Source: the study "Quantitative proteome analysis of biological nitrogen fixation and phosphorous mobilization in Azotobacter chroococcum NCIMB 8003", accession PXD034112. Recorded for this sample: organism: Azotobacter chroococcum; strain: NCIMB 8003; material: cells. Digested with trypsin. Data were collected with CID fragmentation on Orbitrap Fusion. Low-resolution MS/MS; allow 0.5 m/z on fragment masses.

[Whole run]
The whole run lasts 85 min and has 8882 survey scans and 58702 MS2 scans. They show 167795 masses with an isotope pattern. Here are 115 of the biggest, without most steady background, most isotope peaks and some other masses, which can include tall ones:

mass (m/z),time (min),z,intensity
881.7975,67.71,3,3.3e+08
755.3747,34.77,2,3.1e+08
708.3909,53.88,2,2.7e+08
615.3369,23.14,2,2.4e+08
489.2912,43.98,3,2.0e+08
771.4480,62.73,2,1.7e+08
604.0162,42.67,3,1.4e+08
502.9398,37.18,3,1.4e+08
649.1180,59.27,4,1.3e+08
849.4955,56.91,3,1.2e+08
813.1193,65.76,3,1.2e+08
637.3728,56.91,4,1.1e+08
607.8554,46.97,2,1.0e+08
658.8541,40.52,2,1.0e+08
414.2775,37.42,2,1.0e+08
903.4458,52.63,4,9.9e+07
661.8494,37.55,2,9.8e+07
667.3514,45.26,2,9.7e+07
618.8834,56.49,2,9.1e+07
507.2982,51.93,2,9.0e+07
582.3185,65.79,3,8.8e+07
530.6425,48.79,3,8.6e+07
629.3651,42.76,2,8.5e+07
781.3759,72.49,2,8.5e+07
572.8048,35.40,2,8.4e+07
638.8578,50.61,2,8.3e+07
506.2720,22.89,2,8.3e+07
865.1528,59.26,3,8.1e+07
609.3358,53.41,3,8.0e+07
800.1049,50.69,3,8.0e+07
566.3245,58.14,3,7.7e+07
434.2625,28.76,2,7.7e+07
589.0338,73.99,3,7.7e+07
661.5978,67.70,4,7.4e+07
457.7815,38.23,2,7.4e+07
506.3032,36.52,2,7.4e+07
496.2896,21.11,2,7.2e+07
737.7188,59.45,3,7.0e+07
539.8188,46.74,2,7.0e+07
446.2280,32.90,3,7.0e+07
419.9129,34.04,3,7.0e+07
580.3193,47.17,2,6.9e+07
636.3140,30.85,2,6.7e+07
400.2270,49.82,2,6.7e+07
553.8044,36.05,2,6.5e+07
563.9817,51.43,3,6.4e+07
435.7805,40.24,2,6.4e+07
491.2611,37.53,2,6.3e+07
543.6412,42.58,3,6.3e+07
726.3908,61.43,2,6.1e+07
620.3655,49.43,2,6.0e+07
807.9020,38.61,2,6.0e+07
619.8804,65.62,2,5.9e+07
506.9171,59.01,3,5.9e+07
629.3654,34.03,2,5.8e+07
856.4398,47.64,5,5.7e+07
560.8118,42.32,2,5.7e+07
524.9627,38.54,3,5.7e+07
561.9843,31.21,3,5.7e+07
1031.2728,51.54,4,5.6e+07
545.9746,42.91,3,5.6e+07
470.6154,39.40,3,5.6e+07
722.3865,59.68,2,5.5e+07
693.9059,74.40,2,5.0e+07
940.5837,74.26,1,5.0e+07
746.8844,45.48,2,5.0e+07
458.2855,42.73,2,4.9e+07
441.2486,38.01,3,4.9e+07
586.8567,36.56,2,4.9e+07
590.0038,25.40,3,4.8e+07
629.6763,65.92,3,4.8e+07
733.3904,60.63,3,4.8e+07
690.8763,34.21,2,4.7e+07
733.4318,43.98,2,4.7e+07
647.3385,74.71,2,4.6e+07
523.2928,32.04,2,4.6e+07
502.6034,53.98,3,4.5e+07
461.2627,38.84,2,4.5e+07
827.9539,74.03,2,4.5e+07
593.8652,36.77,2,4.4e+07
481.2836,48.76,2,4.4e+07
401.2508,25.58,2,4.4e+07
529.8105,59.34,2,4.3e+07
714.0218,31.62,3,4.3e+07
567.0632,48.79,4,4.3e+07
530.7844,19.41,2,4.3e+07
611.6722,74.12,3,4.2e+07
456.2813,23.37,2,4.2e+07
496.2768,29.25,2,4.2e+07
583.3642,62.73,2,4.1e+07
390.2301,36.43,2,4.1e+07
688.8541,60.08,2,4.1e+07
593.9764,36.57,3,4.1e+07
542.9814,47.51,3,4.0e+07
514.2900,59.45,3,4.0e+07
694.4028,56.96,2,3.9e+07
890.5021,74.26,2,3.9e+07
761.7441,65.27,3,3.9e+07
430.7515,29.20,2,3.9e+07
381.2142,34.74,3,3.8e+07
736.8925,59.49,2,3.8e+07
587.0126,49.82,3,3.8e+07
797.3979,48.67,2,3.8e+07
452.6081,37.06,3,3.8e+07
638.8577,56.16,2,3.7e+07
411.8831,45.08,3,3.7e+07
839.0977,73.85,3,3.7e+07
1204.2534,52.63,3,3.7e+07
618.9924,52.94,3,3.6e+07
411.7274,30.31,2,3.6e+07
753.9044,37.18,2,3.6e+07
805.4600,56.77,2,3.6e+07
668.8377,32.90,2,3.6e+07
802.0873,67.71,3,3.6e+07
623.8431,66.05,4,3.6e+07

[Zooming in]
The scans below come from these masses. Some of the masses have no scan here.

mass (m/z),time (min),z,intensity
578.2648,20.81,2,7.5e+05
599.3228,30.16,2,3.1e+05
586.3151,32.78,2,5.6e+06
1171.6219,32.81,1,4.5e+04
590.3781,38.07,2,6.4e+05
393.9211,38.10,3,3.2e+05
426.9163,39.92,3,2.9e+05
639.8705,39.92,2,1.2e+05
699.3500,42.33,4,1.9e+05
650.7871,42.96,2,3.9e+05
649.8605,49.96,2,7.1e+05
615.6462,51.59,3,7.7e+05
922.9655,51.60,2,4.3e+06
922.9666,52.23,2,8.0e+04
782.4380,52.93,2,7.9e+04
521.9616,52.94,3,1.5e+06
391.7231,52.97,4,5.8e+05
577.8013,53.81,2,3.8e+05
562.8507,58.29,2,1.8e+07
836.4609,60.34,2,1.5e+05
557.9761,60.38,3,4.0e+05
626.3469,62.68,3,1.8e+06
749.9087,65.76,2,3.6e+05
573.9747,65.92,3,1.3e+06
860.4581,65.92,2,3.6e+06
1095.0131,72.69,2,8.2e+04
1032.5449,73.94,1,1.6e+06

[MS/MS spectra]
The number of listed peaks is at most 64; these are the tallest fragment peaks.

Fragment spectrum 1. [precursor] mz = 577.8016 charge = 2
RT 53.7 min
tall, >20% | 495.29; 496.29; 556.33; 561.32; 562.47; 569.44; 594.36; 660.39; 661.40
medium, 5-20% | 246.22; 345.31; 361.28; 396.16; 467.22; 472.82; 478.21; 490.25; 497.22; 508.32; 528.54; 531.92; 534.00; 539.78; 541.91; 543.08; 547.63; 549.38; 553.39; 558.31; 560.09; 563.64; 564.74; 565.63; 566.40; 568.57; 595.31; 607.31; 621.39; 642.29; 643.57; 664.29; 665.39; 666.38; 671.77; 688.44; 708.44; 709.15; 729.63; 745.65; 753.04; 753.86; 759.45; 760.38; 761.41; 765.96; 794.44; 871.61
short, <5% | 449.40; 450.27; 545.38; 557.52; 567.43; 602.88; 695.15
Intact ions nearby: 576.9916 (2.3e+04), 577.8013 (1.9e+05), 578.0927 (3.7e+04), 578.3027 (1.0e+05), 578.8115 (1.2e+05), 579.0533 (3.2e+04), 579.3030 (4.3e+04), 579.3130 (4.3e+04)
Interpretation: [-17.0265]-QVANVVAEDAR (99%)
Interpreted peaks:
y2	246.22
y3	361.28
b4	396.16
y9(2+)	472.82
b5-NH3	478.21
y4	490.25
b5	495.29
b5 13C	496.29
y5	561.32
y5 13C	562.47
a6	566.40
b6	594.36
b6 13C	595.31
y6-H2O	642.29
y6	660.39
y6 13C	661.40
b7	665.39
b7 13C	666.38
y7	759.45
y7 13C	760.38
b8	794.44

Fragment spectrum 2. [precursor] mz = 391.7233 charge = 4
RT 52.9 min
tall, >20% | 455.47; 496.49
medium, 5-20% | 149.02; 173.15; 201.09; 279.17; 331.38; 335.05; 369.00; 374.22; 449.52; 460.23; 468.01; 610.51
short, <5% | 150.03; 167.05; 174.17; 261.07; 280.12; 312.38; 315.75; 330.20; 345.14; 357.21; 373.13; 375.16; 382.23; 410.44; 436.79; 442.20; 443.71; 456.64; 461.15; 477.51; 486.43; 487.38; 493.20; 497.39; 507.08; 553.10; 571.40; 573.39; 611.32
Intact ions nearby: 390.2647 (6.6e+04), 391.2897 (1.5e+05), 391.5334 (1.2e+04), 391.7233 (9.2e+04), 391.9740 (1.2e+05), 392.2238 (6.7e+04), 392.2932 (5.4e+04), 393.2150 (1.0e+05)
Interpretation: SLGSDLGDAIKGFRK (99%)
Interpreted peaks:
a2	173.15
b2	201.09
b7(2+)	315.75
b8(2+)	373.13
y7(2+)	410.44
y13(3+)	455.47
b5	460.23
b5 13C	461.15
y8(2+)	468.01
y9(2+)	496.49
y10(2+)	553.10
y11(2+)	610.51

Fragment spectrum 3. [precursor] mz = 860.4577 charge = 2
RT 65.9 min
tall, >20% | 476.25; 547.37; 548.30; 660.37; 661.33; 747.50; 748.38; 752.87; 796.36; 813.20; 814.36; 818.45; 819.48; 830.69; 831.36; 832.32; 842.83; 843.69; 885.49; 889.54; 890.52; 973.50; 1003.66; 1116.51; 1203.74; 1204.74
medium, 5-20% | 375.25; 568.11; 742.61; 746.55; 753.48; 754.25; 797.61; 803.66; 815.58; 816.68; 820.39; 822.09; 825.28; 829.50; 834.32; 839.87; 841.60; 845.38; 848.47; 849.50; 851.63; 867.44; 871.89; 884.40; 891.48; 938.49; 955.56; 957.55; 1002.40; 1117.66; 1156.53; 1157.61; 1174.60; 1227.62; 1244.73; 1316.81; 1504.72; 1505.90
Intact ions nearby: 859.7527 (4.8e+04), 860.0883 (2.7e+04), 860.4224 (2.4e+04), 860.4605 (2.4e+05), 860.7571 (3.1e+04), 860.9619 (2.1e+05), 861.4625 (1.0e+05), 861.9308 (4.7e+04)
Interpretation: SQSTLSNLAASLATAER (99%)
Interpreted peaks:
y3	375.25
y4	476.25
y5	547.37
y5 13C	548.30
y6	660.37
y7	747.50
y7 13C	748.38
y15(2+)	752.87
b8-NH3	814.36
y8	818.45
y8 13C	819.48
b8	831.36
b8 13C	832.32
prec-H2O(2+)	851.63
b9-H2O	884.40
b9-NH3	885.49
y9	889.54
y9 13C	890.52
b10-H2O	955.56
b10	973.50
y10	1002.40
y11	1116.51
y11 13C	1117.66
b12-NH3	1156.53
y12	1203.74
y12 13C	1204.74
b13-NH3	1227.62
b13	1244.73
y13	1316.81
y15	1504.72
y15 13C	1505.90

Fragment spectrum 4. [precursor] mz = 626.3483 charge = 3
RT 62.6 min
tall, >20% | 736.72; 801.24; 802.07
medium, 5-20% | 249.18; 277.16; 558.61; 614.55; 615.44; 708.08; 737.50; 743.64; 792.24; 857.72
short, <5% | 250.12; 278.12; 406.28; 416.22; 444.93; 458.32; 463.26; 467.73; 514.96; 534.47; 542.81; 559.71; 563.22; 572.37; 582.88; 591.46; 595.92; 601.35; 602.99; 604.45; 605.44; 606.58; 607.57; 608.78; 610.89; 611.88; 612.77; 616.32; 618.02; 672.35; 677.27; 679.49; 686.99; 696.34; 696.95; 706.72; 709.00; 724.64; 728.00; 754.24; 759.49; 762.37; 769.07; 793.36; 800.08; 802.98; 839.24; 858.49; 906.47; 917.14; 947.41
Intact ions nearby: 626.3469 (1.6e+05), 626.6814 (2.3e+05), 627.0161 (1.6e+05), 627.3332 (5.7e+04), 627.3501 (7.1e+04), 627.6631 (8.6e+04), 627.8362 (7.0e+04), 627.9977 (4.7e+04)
Interpretation: YLEGGELSIEEIKAGLR (99%)
Interpreted peaks:
a2	249.18
b2	277.16
b3	406.28
y10(2+)	558.61
y13(2+)	708.08
y14(2+)	736.72
y15-H2O(2+) or y15-NH3(2+)	792.24
y15(2+)	801.24
y16(2+)	857.72

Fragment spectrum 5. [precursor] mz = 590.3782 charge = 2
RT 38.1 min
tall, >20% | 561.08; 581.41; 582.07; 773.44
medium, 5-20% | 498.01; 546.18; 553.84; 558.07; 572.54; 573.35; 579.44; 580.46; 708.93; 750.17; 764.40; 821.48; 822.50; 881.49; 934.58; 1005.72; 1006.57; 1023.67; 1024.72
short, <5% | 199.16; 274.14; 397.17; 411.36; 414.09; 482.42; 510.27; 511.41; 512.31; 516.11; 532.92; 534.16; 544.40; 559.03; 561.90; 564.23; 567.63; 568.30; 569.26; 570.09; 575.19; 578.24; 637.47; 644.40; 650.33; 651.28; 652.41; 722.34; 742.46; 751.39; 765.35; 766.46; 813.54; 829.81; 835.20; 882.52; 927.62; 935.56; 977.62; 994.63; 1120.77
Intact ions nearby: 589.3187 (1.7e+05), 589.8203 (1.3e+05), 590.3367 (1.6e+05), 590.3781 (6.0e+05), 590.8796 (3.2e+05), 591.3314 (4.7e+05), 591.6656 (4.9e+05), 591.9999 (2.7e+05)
Interpretation: RPLAQAIAIAR (99%)
Interpreted peaks:
y10(2+)	512.31
prec-H2O(2+)	581.41
b6	637.47
y7	742.46
y8	813.54
b8	821.48
b8 13C	822.50
b9	934.58
b9 13C	935.56
a10	977.62
b10	1005.72
y10	1023.67
y10 13C	1024.72

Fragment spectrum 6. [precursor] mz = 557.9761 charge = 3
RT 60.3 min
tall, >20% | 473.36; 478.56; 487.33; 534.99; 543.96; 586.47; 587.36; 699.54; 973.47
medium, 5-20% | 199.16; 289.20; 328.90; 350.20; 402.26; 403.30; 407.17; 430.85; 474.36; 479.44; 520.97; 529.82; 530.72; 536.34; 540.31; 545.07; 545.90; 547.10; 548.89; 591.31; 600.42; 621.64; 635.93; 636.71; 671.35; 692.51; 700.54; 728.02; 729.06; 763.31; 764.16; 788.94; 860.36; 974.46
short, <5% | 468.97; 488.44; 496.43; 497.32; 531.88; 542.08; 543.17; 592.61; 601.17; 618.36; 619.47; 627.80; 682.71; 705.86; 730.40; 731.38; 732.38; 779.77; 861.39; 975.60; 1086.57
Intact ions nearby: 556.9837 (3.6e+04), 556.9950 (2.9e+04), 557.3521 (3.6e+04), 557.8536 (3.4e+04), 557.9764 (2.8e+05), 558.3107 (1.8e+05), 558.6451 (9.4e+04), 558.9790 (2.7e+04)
Interpretation: NTDREDELIIALAAK (99%)
Interpreted peaks:
b2-NH3	199.16
y3	289.20
y7(2+)	350.20
y4	402.26
b7(2+)	430.85
y5	473.36
y5 13C	474.36
b8(2+) or b4	487.33
b9-H2O(2+)	534.99
b9(2+)	543.96
y6	586.47
y6 13C	587.36
b10(2+)	600.42
b11(2+)	635.93
y12(2+)	671.35
b12(2+)	692.51
y7	699.54
y7 13C	700.54
b13(2+)	728.02
y13(2+)	729.06
b7	860.36
b7 13C	861.39
b8	973.47
b8 13C	974.46
b9	1086.57

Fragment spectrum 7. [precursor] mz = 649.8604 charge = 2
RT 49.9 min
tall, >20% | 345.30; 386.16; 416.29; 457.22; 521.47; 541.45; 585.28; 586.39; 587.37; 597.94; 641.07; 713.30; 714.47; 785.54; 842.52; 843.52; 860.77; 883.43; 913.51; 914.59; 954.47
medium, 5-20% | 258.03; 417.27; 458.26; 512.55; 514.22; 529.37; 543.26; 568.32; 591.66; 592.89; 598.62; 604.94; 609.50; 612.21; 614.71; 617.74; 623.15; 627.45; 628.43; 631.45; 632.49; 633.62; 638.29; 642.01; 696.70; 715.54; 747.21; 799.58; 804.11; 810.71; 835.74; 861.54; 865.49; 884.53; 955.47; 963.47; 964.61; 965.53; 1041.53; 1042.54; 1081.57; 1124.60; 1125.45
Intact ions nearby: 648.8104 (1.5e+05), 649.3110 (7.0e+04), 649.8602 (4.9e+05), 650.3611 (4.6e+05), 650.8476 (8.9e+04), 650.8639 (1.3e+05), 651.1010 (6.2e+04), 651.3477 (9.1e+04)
Interpretation: AWQAGAQGIAGIR (99%)
Interpreted peaks:
b2	258.03
y3	345.30
b3	386.16
y4	416.29
y4 13C	417.27
b4	457.22
b4 13C	458.26
b5	514.22
y11(2+)	521.47
y5	529.37
b6-NH3 or y6-H2O	568.32
b6	585.28
y6	586.39
y6 13C	587.37
prec-H2O(2+)	641.07
b7	713.30
y7	714.47
y7 13C	715.54
y8	785.54
y9	842.52
y9 13C	843.52
b9-H2O	865.49
b9	883.43
b9 13C	884.53
y10	913.51
y10 13C	914.59
b10	954.47
b10 13C	955.47
y11	1041.53
y11 13C	1042.54
b12	1124.60
b12 13C	1125.45

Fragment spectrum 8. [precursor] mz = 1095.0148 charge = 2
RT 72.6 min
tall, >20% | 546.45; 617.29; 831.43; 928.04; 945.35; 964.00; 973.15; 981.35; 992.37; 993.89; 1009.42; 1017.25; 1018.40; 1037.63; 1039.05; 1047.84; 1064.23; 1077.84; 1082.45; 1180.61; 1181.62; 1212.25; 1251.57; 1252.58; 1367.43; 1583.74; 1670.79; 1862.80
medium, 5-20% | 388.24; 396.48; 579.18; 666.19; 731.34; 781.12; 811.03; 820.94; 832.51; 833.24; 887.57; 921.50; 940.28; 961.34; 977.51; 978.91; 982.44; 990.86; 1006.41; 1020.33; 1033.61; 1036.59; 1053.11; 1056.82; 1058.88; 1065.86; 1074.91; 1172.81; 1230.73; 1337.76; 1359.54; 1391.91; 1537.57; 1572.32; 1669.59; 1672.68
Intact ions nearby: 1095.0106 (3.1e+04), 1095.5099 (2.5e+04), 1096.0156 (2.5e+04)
Interpretation: QYDLSTDDAYGETIAELER (90%)
Interpreted peaks:
y4	546.45
a5	579.18
y5	617.29
y7	831.43
y7 13C	832.51
b9-NH3	992.37
b9	1009.42
y10	1180.61
y10 13C	1181.62
y11	1251.57
y11 13C	1252.58
y15	1669.59
y15 13C	1670.79

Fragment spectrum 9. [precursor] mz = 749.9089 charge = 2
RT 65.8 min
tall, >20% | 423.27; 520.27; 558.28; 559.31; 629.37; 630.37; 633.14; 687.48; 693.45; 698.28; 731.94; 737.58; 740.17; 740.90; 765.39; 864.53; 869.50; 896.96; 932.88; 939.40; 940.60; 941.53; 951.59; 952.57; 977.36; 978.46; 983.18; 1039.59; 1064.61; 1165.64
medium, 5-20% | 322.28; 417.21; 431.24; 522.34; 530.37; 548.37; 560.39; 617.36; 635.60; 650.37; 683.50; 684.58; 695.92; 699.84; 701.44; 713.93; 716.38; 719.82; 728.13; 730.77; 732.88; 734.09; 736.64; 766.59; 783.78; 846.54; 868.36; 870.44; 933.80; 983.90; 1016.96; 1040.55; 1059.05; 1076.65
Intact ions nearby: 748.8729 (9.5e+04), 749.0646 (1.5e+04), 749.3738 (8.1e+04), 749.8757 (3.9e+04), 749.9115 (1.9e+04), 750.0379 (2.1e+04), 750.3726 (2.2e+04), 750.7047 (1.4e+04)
Interpretation: YAVTLSVDQVTFR (99%)
Interpreted peaks:
y2	322.28
b4-H2O	417.21
y3	423.27
a5	520.27
y4	522.34
b5-H2O	530.37
b5	548.37
b6-H2O	617.36
y11(2+)	633.14
y5	650.37
b7-H2O	716.38
prec-H2O(2+)	740.90
y6	765.39
y7-H2O	846.54
y7	864.53
y8	951.59
y8 13C	952.57
b9	977.36
y9	1064.61
b10	1076.65
y10	1165.64

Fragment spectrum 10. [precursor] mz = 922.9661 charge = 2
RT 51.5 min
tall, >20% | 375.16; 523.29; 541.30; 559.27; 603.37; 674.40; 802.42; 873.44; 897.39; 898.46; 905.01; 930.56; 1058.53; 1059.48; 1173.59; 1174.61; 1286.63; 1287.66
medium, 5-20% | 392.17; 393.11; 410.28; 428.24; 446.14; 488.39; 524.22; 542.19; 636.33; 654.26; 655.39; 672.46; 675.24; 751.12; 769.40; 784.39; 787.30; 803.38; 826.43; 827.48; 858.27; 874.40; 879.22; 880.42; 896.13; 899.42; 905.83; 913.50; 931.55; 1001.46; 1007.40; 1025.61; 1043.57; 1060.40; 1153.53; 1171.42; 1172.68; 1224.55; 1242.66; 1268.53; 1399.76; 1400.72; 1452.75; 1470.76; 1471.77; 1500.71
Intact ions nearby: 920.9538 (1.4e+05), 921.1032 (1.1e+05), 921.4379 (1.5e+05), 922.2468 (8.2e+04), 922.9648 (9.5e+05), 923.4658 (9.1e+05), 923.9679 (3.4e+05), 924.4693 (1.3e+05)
Interpretation: ENTTIIDGAGAQADIEAR (99%)
Interpreted peaks:
y3	375.16
b4-H2O	428.24
b4	446.14
y4	488.39
b5-H2O	541.30
b5	559.27
y5	603.37
b6-H2O	654.26
b6	672.46
y6	674.40
y6 13C	675.24
y15(2+)	751.12
b7-H2O	769.40
y7-H2O	784.39
b7	787.30
y7	802.42
y7 13C	803.38
b8-H2O	826.43
y8	873.44
y8 13C	874.40
b9-H2O	897.39
y9-NH3	913.50
y9	930.56
y9 13C	931.55
y10	1001.46
b11	1043.57
y11	1058.53
y11 13C	1059.48
b12-H2O	1153.53
y12	1173.59
y12 13C	1174.61
b13-H2O	1224.55
b13	1242.66
y13-H2O	1268.53
y13	1286.63
y13 13C	1287.66
y14	1399.76
b15-H2O	1452.75
b15	1470.76
b15 13C	1471.77
y15	1500.71

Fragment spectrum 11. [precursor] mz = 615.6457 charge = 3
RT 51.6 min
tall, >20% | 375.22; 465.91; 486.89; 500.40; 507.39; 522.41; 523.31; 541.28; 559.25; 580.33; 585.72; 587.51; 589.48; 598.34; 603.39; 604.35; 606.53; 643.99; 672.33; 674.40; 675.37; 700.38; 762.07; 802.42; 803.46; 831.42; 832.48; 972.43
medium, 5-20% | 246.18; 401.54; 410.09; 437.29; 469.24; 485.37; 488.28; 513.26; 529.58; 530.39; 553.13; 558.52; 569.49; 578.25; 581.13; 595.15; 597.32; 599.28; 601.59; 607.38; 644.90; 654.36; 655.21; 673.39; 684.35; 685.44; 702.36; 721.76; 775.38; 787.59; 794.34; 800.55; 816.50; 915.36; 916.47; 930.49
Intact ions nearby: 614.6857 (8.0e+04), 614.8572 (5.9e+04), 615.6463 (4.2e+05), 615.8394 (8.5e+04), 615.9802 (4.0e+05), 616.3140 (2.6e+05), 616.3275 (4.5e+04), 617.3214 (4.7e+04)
The same neutral mass as scan 10, at another charge and at about the same time. Recurring here: that scan's b5, b6, y3, y4, y5, y6, y7 and y9.
Interpretation: ENTTIIDGAGAQADIEAR (99%)
Interpreted peaks:
y2	246.18
y3	375.22
y9(2+)	465.91
b10(2+)	486.89
y4	488.28
b11(2+)	522.41
b5-H2O	541.28
b5	559.25
y12(2+)	587.51
y5	603.39
y13(2+)	643.99
b6-H2O	654.36
b6	672.33
y6	674.40
y6 13C	675.37
y14(2+)	700.38
b16(2+)	800.55
y7	802.42
y7 13C	803.46
b9	915.36
y9	930.49
b10	972.43

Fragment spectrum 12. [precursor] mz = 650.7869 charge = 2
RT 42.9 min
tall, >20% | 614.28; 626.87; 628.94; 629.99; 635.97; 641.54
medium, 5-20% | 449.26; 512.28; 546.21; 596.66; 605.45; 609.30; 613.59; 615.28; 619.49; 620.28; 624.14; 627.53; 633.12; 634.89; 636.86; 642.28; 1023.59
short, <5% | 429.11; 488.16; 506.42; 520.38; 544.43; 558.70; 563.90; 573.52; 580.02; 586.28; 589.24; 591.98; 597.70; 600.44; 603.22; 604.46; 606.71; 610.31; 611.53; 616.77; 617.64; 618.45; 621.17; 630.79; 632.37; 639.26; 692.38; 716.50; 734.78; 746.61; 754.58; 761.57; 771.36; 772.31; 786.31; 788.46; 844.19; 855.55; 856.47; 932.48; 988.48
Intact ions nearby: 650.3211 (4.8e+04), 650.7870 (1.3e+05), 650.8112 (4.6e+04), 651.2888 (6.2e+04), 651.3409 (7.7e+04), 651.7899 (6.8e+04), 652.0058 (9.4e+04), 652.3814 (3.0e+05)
Interpretation: no reliable match

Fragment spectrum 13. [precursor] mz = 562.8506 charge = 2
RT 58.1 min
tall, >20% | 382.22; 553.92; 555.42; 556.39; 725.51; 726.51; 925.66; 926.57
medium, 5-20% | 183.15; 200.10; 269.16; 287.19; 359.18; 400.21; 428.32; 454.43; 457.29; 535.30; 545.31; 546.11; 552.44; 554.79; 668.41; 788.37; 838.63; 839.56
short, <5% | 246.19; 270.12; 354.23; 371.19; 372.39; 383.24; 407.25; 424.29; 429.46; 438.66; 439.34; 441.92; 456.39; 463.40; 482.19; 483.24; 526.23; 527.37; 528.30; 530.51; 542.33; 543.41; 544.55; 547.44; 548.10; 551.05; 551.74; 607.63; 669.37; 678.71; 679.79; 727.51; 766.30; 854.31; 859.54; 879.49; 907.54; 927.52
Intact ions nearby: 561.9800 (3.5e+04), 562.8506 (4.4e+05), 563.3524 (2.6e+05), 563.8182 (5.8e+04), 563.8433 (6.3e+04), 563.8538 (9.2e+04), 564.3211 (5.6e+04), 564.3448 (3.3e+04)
Interpretation: AQSLGLPVLAR (99%)
Interpreted peaks:
b2-NH3	183.15
b2	200.10
y2	246.19
b3-H2O	269.16
b3	287.19
b4-H2O	382.22
b4	400.21
b5-H2O	439.34
y9-H2O(2+)	454.43
b5	457.29
y10(2+)	527.37
a6	542.33
b6-H2O	552.44
prec-H2O(2+)	553.92
y5	555.42
y5 13C	556.39
y6	668.41
y6 13C	669.37
y7	725.51
y7 13C	726.51
y8	838.63
y8 13C	839.56
b9	879.49
y9-H2O	907.54
y9	925.66
y9 13C	926.57

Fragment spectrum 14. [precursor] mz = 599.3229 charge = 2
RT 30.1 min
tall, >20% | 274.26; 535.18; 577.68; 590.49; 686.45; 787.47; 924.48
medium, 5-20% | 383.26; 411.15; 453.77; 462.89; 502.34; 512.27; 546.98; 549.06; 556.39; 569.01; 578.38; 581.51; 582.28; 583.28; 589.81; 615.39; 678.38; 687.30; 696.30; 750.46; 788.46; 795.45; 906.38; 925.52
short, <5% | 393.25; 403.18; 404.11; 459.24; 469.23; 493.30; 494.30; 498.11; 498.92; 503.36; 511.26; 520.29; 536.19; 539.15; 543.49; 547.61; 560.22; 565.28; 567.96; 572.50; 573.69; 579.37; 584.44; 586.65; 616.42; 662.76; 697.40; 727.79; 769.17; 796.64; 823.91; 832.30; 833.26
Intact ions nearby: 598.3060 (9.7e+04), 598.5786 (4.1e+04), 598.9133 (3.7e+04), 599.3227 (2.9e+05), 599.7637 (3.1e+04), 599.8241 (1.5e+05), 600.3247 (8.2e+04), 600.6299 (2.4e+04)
Interpretation: SGEHTALVEVR (65%); TGDHTALVEVR (25%)
Different peptides fit this precursor.
Interpreted peaks (first sequence):
y2	274.26
a4	383.26
b4-H2O	393.25
y3	403.18
b4	411.15
y8-H2O(2+) or b9-H2O(2+)	453.77
y8(2+) or b9(2+)	462.89
b5-H2O	494.30
y4	502.34
y4 13C	503.36
b5	512.27
y10-H2O(2+)	546.98
b6-H2O	565.28
b6	583.28
b6 13C	584.44
prec-H2O(2+)	590.49
y5	615.39
y5 13C	616.42
b7-H2O	678.38
y6	686.45
y6 13C	687.30
b7	696.30
b7 13C	697.40
y7	787.47
y7 13C	788.46
b8	795.45
b8 13C	796.64
b9 or y8	924.48

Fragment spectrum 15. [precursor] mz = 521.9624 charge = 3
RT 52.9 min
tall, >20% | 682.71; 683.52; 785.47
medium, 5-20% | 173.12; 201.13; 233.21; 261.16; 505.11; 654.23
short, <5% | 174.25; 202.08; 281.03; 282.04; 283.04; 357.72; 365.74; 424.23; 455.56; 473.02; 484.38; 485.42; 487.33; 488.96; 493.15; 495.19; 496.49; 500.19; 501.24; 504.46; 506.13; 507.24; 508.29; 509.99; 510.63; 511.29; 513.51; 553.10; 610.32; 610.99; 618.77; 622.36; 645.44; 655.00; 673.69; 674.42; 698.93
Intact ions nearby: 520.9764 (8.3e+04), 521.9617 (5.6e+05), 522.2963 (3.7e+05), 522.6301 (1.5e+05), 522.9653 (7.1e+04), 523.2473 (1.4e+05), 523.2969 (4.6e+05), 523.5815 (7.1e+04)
The same neutral mass as scan 2, at another charge and at about the same time. The peaks in common include that scan's b2, y9(2+), y10(2+) and y11(2+).
Interpretation: SLGSDLGDAIKGFRK (90%)
Interpreted peaks:
b2	201.13
y9(2+)	496.49
y10(2+)	553.10
y11(2+)	610.32
b13-H2O(2+)	622.36
y13(2+)	682.71

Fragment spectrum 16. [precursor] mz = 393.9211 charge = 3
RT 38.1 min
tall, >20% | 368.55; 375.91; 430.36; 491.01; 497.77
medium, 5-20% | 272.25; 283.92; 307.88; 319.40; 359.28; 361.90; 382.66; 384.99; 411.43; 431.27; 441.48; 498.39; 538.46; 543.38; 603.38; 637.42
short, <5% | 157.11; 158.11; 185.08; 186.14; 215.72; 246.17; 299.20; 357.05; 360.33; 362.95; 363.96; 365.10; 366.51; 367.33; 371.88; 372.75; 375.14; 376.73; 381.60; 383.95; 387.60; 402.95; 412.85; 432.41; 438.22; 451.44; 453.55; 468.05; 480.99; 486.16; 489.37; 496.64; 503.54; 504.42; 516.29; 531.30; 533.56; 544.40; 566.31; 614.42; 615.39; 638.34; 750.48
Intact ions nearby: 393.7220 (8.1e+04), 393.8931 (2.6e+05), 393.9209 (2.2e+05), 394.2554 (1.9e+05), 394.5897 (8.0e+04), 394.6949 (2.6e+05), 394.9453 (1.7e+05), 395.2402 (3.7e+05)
Interpretation: RPLAQAIAIAR (99%)
Interpreted peaks:
y1-H2O	157.11
y1-NH3	158.11
y2	246.17
y5(2+)	272.25
y6(2+)	307.88
b6(2+)	319.40
y3	359.28
y3 13C	360.33
y7(2+)	371.88
b7(2+)	375.91
b8(2+)	411.43
y4	430.36
y4 13C	431.27
b4	438.22
y5	543.38
y5 13C	544.40
b5	566.31
y6	614.42
y6 13C	615.39
b6	637.42
b6 13C	638.34
b7	750.48

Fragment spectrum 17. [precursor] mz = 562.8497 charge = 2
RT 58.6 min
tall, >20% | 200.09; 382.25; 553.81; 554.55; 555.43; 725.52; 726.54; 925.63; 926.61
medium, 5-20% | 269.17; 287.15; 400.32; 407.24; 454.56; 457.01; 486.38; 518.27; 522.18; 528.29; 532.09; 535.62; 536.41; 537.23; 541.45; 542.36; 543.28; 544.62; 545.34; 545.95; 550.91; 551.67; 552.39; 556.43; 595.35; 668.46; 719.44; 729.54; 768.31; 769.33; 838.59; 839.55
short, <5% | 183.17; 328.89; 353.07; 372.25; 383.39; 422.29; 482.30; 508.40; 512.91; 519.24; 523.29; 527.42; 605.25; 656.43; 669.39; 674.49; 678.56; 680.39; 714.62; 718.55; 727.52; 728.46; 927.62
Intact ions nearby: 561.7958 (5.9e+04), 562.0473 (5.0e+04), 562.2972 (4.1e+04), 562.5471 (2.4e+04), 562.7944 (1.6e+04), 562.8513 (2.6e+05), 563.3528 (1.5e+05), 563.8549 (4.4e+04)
Same precursor as scan 13. Shared peaks include that scan's b3, b4, y5, y6, y7, y8, y9 and y10(2+).
Interpretation: AQSLGLPVLAR (99%)
Interpreted peaks:
b2-NH3	183.17
b2	200.09
b3-H2O	269.17
b3	287.15
a4	372.25
b4-H2O	382.25
b4-H2O 13C	383.39
b4	400.32
y9-H2O(2+)	454.56
y10(2+)	527.42
b6-H2O	552.39
prec-H2O(2+)	553.81
y5	555.43
y5 13C	556.43
y6	668.46
y6 13C	669.39
y7	725.52
y7 13C	726.54
y8	838.59
y8 13C	839.55
y9	925.63
y9 13C	926.61

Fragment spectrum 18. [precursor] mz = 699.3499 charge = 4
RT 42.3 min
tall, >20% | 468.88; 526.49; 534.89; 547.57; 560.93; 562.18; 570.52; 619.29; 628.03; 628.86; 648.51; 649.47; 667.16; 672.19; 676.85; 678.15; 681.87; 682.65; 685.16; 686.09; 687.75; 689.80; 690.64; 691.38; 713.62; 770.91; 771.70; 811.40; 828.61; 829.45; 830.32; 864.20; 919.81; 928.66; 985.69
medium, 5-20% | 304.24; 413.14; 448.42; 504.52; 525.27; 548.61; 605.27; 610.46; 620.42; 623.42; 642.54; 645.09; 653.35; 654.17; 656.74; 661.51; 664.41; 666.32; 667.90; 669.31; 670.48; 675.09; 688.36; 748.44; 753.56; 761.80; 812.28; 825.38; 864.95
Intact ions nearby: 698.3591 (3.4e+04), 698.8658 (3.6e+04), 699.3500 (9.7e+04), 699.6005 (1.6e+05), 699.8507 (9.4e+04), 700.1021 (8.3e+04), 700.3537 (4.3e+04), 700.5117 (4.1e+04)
Interpretation: DKRPSIQNEADNGLSN[+0.9840]DKYTVAMAR (45%); DKRPSIQNEADN[+0.9840]GLSNDKYTVAMAR (35%)
Positional isomers that this scan does not fully resolve.
Interpreted peaks (first sequence):
y4	448.42
b9(2+)	534.89
y5	547.57
y5 13C	548.61
b10(2+)	570.52
b11(2+)	628.03
y6	648.51
b12(2+)	685.16
b13(2+)	713.62
y14(2+)	770.91
y7	811.40
y7 13C	812.28
y15(2+)	828.61
y16(2+)	864.20
y17(2+) or b17(2+)	928.66
y18(2+)	985.69

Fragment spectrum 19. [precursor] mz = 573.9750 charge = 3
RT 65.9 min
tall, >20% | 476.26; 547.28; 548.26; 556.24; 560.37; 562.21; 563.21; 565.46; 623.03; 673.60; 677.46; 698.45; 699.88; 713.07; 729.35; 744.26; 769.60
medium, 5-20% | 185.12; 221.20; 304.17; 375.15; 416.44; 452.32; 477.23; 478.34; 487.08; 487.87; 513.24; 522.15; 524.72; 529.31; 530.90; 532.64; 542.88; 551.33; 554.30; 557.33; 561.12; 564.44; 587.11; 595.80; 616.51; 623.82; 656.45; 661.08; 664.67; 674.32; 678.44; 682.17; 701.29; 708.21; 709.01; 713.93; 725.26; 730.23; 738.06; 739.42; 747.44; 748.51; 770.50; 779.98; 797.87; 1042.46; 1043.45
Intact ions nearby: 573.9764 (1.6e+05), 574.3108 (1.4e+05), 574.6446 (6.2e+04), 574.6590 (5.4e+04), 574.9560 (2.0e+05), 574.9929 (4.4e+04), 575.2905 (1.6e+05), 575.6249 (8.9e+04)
The same neutral mass as scan 3, at another charge and at about the same time. Shared peaks include scan 3's y3, y4, y5 and y7.
Interpretation: SQSTLSNLAASLATAER (90%)
Interpreted peaks:
y2	304.17
y3	375.15
b8(2+)	416.44
y4	476.26
y4 13C	477.23
b10-H2O(2+)	478.34
y5-H2O	529.31
b11(2+)	530.90
y5	547.28
b13(2+)	623.03
b14(2+)	673.60
b7-NH3	701.29
y7-H2O	729.35
y7-H2O 13C	730.23
y7	747.44
b11-H2O	1042.46
b11-NH3	1043.45

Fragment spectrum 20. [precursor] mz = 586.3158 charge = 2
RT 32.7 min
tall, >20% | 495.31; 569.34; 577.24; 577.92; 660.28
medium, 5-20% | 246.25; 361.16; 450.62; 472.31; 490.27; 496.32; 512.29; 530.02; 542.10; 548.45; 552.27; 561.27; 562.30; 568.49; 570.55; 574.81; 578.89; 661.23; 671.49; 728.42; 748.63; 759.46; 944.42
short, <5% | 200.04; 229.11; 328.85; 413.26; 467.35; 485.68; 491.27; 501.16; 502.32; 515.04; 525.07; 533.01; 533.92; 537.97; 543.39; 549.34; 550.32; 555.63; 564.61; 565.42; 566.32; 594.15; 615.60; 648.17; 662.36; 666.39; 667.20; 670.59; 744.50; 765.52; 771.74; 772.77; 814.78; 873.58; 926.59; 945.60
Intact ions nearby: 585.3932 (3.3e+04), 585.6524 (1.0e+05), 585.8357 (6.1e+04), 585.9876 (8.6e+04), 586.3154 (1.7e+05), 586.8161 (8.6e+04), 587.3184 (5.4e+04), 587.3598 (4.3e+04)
Against scan 1, this peptide measures about 17.03 Da heavier. The peaks in common include that scan's y2, y3, y4, y5, y6 and y7. Moved by the same mass: scan 1's b4 to 413.26, b5 to 512.29.
Interpretation: QVANVVAEDAR (99%)
Interpreted peaks:
y2-NH3	229.11
y2	246.25
y3	361.16
b4	413.26
y4-H2O	472.31
y4	490.27
b5-NH3	495.31
b5-NH3 13C	496.32
b5	512.29
y5	561.27
prec-H2O(2+)	577.24
y6	660.28
y7	759.46
y9	944.42
y9 13C	945.60

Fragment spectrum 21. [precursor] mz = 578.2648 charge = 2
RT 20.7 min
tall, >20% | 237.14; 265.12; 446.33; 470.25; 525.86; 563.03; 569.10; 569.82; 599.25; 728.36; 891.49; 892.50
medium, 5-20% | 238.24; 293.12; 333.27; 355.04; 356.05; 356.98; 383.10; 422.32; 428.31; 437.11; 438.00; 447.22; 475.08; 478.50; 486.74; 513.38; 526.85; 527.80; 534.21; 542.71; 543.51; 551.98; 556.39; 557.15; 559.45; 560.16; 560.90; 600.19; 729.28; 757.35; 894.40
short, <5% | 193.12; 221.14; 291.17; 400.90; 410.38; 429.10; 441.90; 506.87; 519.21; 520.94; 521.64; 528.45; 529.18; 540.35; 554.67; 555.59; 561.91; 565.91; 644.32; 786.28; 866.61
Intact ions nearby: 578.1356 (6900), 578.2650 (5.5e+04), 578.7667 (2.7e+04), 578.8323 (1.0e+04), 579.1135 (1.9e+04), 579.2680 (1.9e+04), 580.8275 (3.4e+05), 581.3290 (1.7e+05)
Interpretation: TYYEEHASR (99%)
Interpreted peaks:
a2	237.14
b2	265.12
y3	333.27
b3	428.31
y7(2+)	446.33
y4	470.25
y8(2+)	527.80
prec-H2O(2+)	569.10
y5	599.25
y5 13C	600.19
y6	728.36
y6 13C	729.28
y7	891.49
y7 13C	892.50
b7	894.40

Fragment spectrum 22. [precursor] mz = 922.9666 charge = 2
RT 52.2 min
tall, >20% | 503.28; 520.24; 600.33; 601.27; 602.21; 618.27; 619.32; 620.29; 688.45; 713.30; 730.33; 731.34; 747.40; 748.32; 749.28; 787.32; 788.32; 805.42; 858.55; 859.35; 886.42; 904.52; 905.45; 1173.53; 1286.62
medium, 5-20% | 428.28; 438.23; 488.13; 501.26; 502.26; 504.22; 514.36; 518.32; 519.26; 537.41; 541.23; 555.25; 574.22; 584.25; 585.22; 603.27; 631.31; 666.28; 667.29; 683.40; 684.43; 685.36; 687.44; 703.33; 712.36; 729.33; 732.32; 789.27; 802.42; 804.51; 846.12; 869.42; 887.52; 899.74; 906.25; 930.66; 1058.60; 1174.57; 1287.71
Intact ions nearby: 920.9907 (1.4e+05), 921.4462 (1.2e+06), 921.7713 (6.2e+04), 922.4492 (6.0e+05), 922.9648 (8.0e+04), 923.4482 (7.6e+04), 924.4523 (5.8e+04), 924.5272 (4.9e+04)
The same precursor as scan 10. The peaks in common include scan 10's b7, y4, y7, y11, y12 and y13.
Interpretation: ENTTIIDGAGAQADIEAR (90%)
Interpreted peaks:
b4-H2O	428.28
y4	488.13
y10(2+)	501.26
b5-H2O	541.23
b7	787.32
y7	802.42
y17(2+)	858.55
y11	1058.60
y12	1173.53
y12 13C	1174.57
y13	1286.62
y13 13C	1287.71

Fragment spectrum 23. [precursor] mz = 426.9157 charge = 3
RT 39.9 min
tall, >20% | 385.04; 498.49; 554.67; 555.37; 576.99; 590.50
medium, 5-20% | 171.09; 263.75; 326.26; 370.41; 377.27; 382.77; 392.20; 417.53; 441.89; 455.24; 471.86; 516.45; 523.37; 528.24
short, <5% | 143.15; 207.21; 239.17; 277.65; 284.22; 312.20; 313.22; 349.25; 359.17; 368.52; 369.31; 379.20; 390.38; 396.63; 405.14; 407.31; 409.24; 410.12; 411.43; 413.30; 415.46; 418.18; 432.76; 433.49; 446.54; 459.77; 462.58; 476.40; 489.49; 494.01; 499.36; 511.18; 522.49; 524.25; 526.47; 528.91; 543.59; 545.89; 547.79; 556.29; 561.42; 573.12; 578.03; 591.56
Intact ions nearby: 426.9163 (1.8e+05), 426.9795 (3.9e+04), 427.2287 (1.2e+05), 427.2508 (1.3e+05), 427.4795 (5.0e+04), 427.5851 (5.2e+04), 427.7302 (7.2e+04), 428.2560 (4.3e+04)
Interpretation: VALLEQHELAR (95%)
Interpreted peaks:
b2	171.09
b5(2+)	263.75
b3	284.22
y8(2+)	498.49
y9(2+)	554.67
y10(2+)	590.50

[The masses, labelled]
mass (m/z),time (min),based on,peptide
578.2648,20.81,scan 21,TYYEEHASR
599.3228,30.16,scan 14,SGEHTALVEVR (uncertain)
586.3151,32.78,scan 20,QVANVVAEDAR
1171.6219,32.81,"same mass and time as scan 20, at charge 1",QVANVVAEDAR
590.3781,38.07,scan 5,RPLAQAIAIAR
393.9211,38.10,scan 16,RPLAQAIAIAR
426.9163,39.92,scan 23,VALLEQHELAR
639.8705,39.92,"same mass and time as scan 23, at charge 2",VALLEQHELAR
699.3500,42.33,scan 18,DKRPSIQNEADNGLSN[+0.9840]DKYTVAMAR (only a guess)
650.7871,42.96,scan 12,unlabelled
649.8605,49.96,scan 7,AWQAGAQGIAGIR
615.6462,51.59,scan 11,ENTTIIDGAGAQADIEAR
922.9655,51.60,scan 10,ENTTIIDGAGAQADIEAR
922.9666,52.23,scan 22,ENTTIIDGAGAQADIEAR
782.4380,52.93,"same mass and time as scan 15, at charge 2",SLGSDLGDAIKGFRK
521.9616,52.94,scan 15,SLGSDLGDAIKGFRK
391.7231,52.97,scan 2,SLGSDLGDAIKGFRK
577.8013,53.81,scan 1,[-17.0265]-QVANVVAEDAR
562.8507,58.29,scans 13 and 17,AQSLGLPVLAR
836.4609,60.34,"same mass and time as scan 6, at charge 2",NTDREDELIIALAAK
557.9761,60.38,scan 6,NTDREDELIIALAAK
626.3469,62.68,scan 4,YLEGGELSIEEIKAGLR
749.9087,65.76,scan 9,YAVTLSVDQVTFR
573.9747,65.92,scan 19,SQSTLSNLAASLATAER
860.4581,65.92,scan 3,SQSTLSNLAASLATAER
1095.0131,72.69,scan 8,QYDLSTDDAYGETIAELER
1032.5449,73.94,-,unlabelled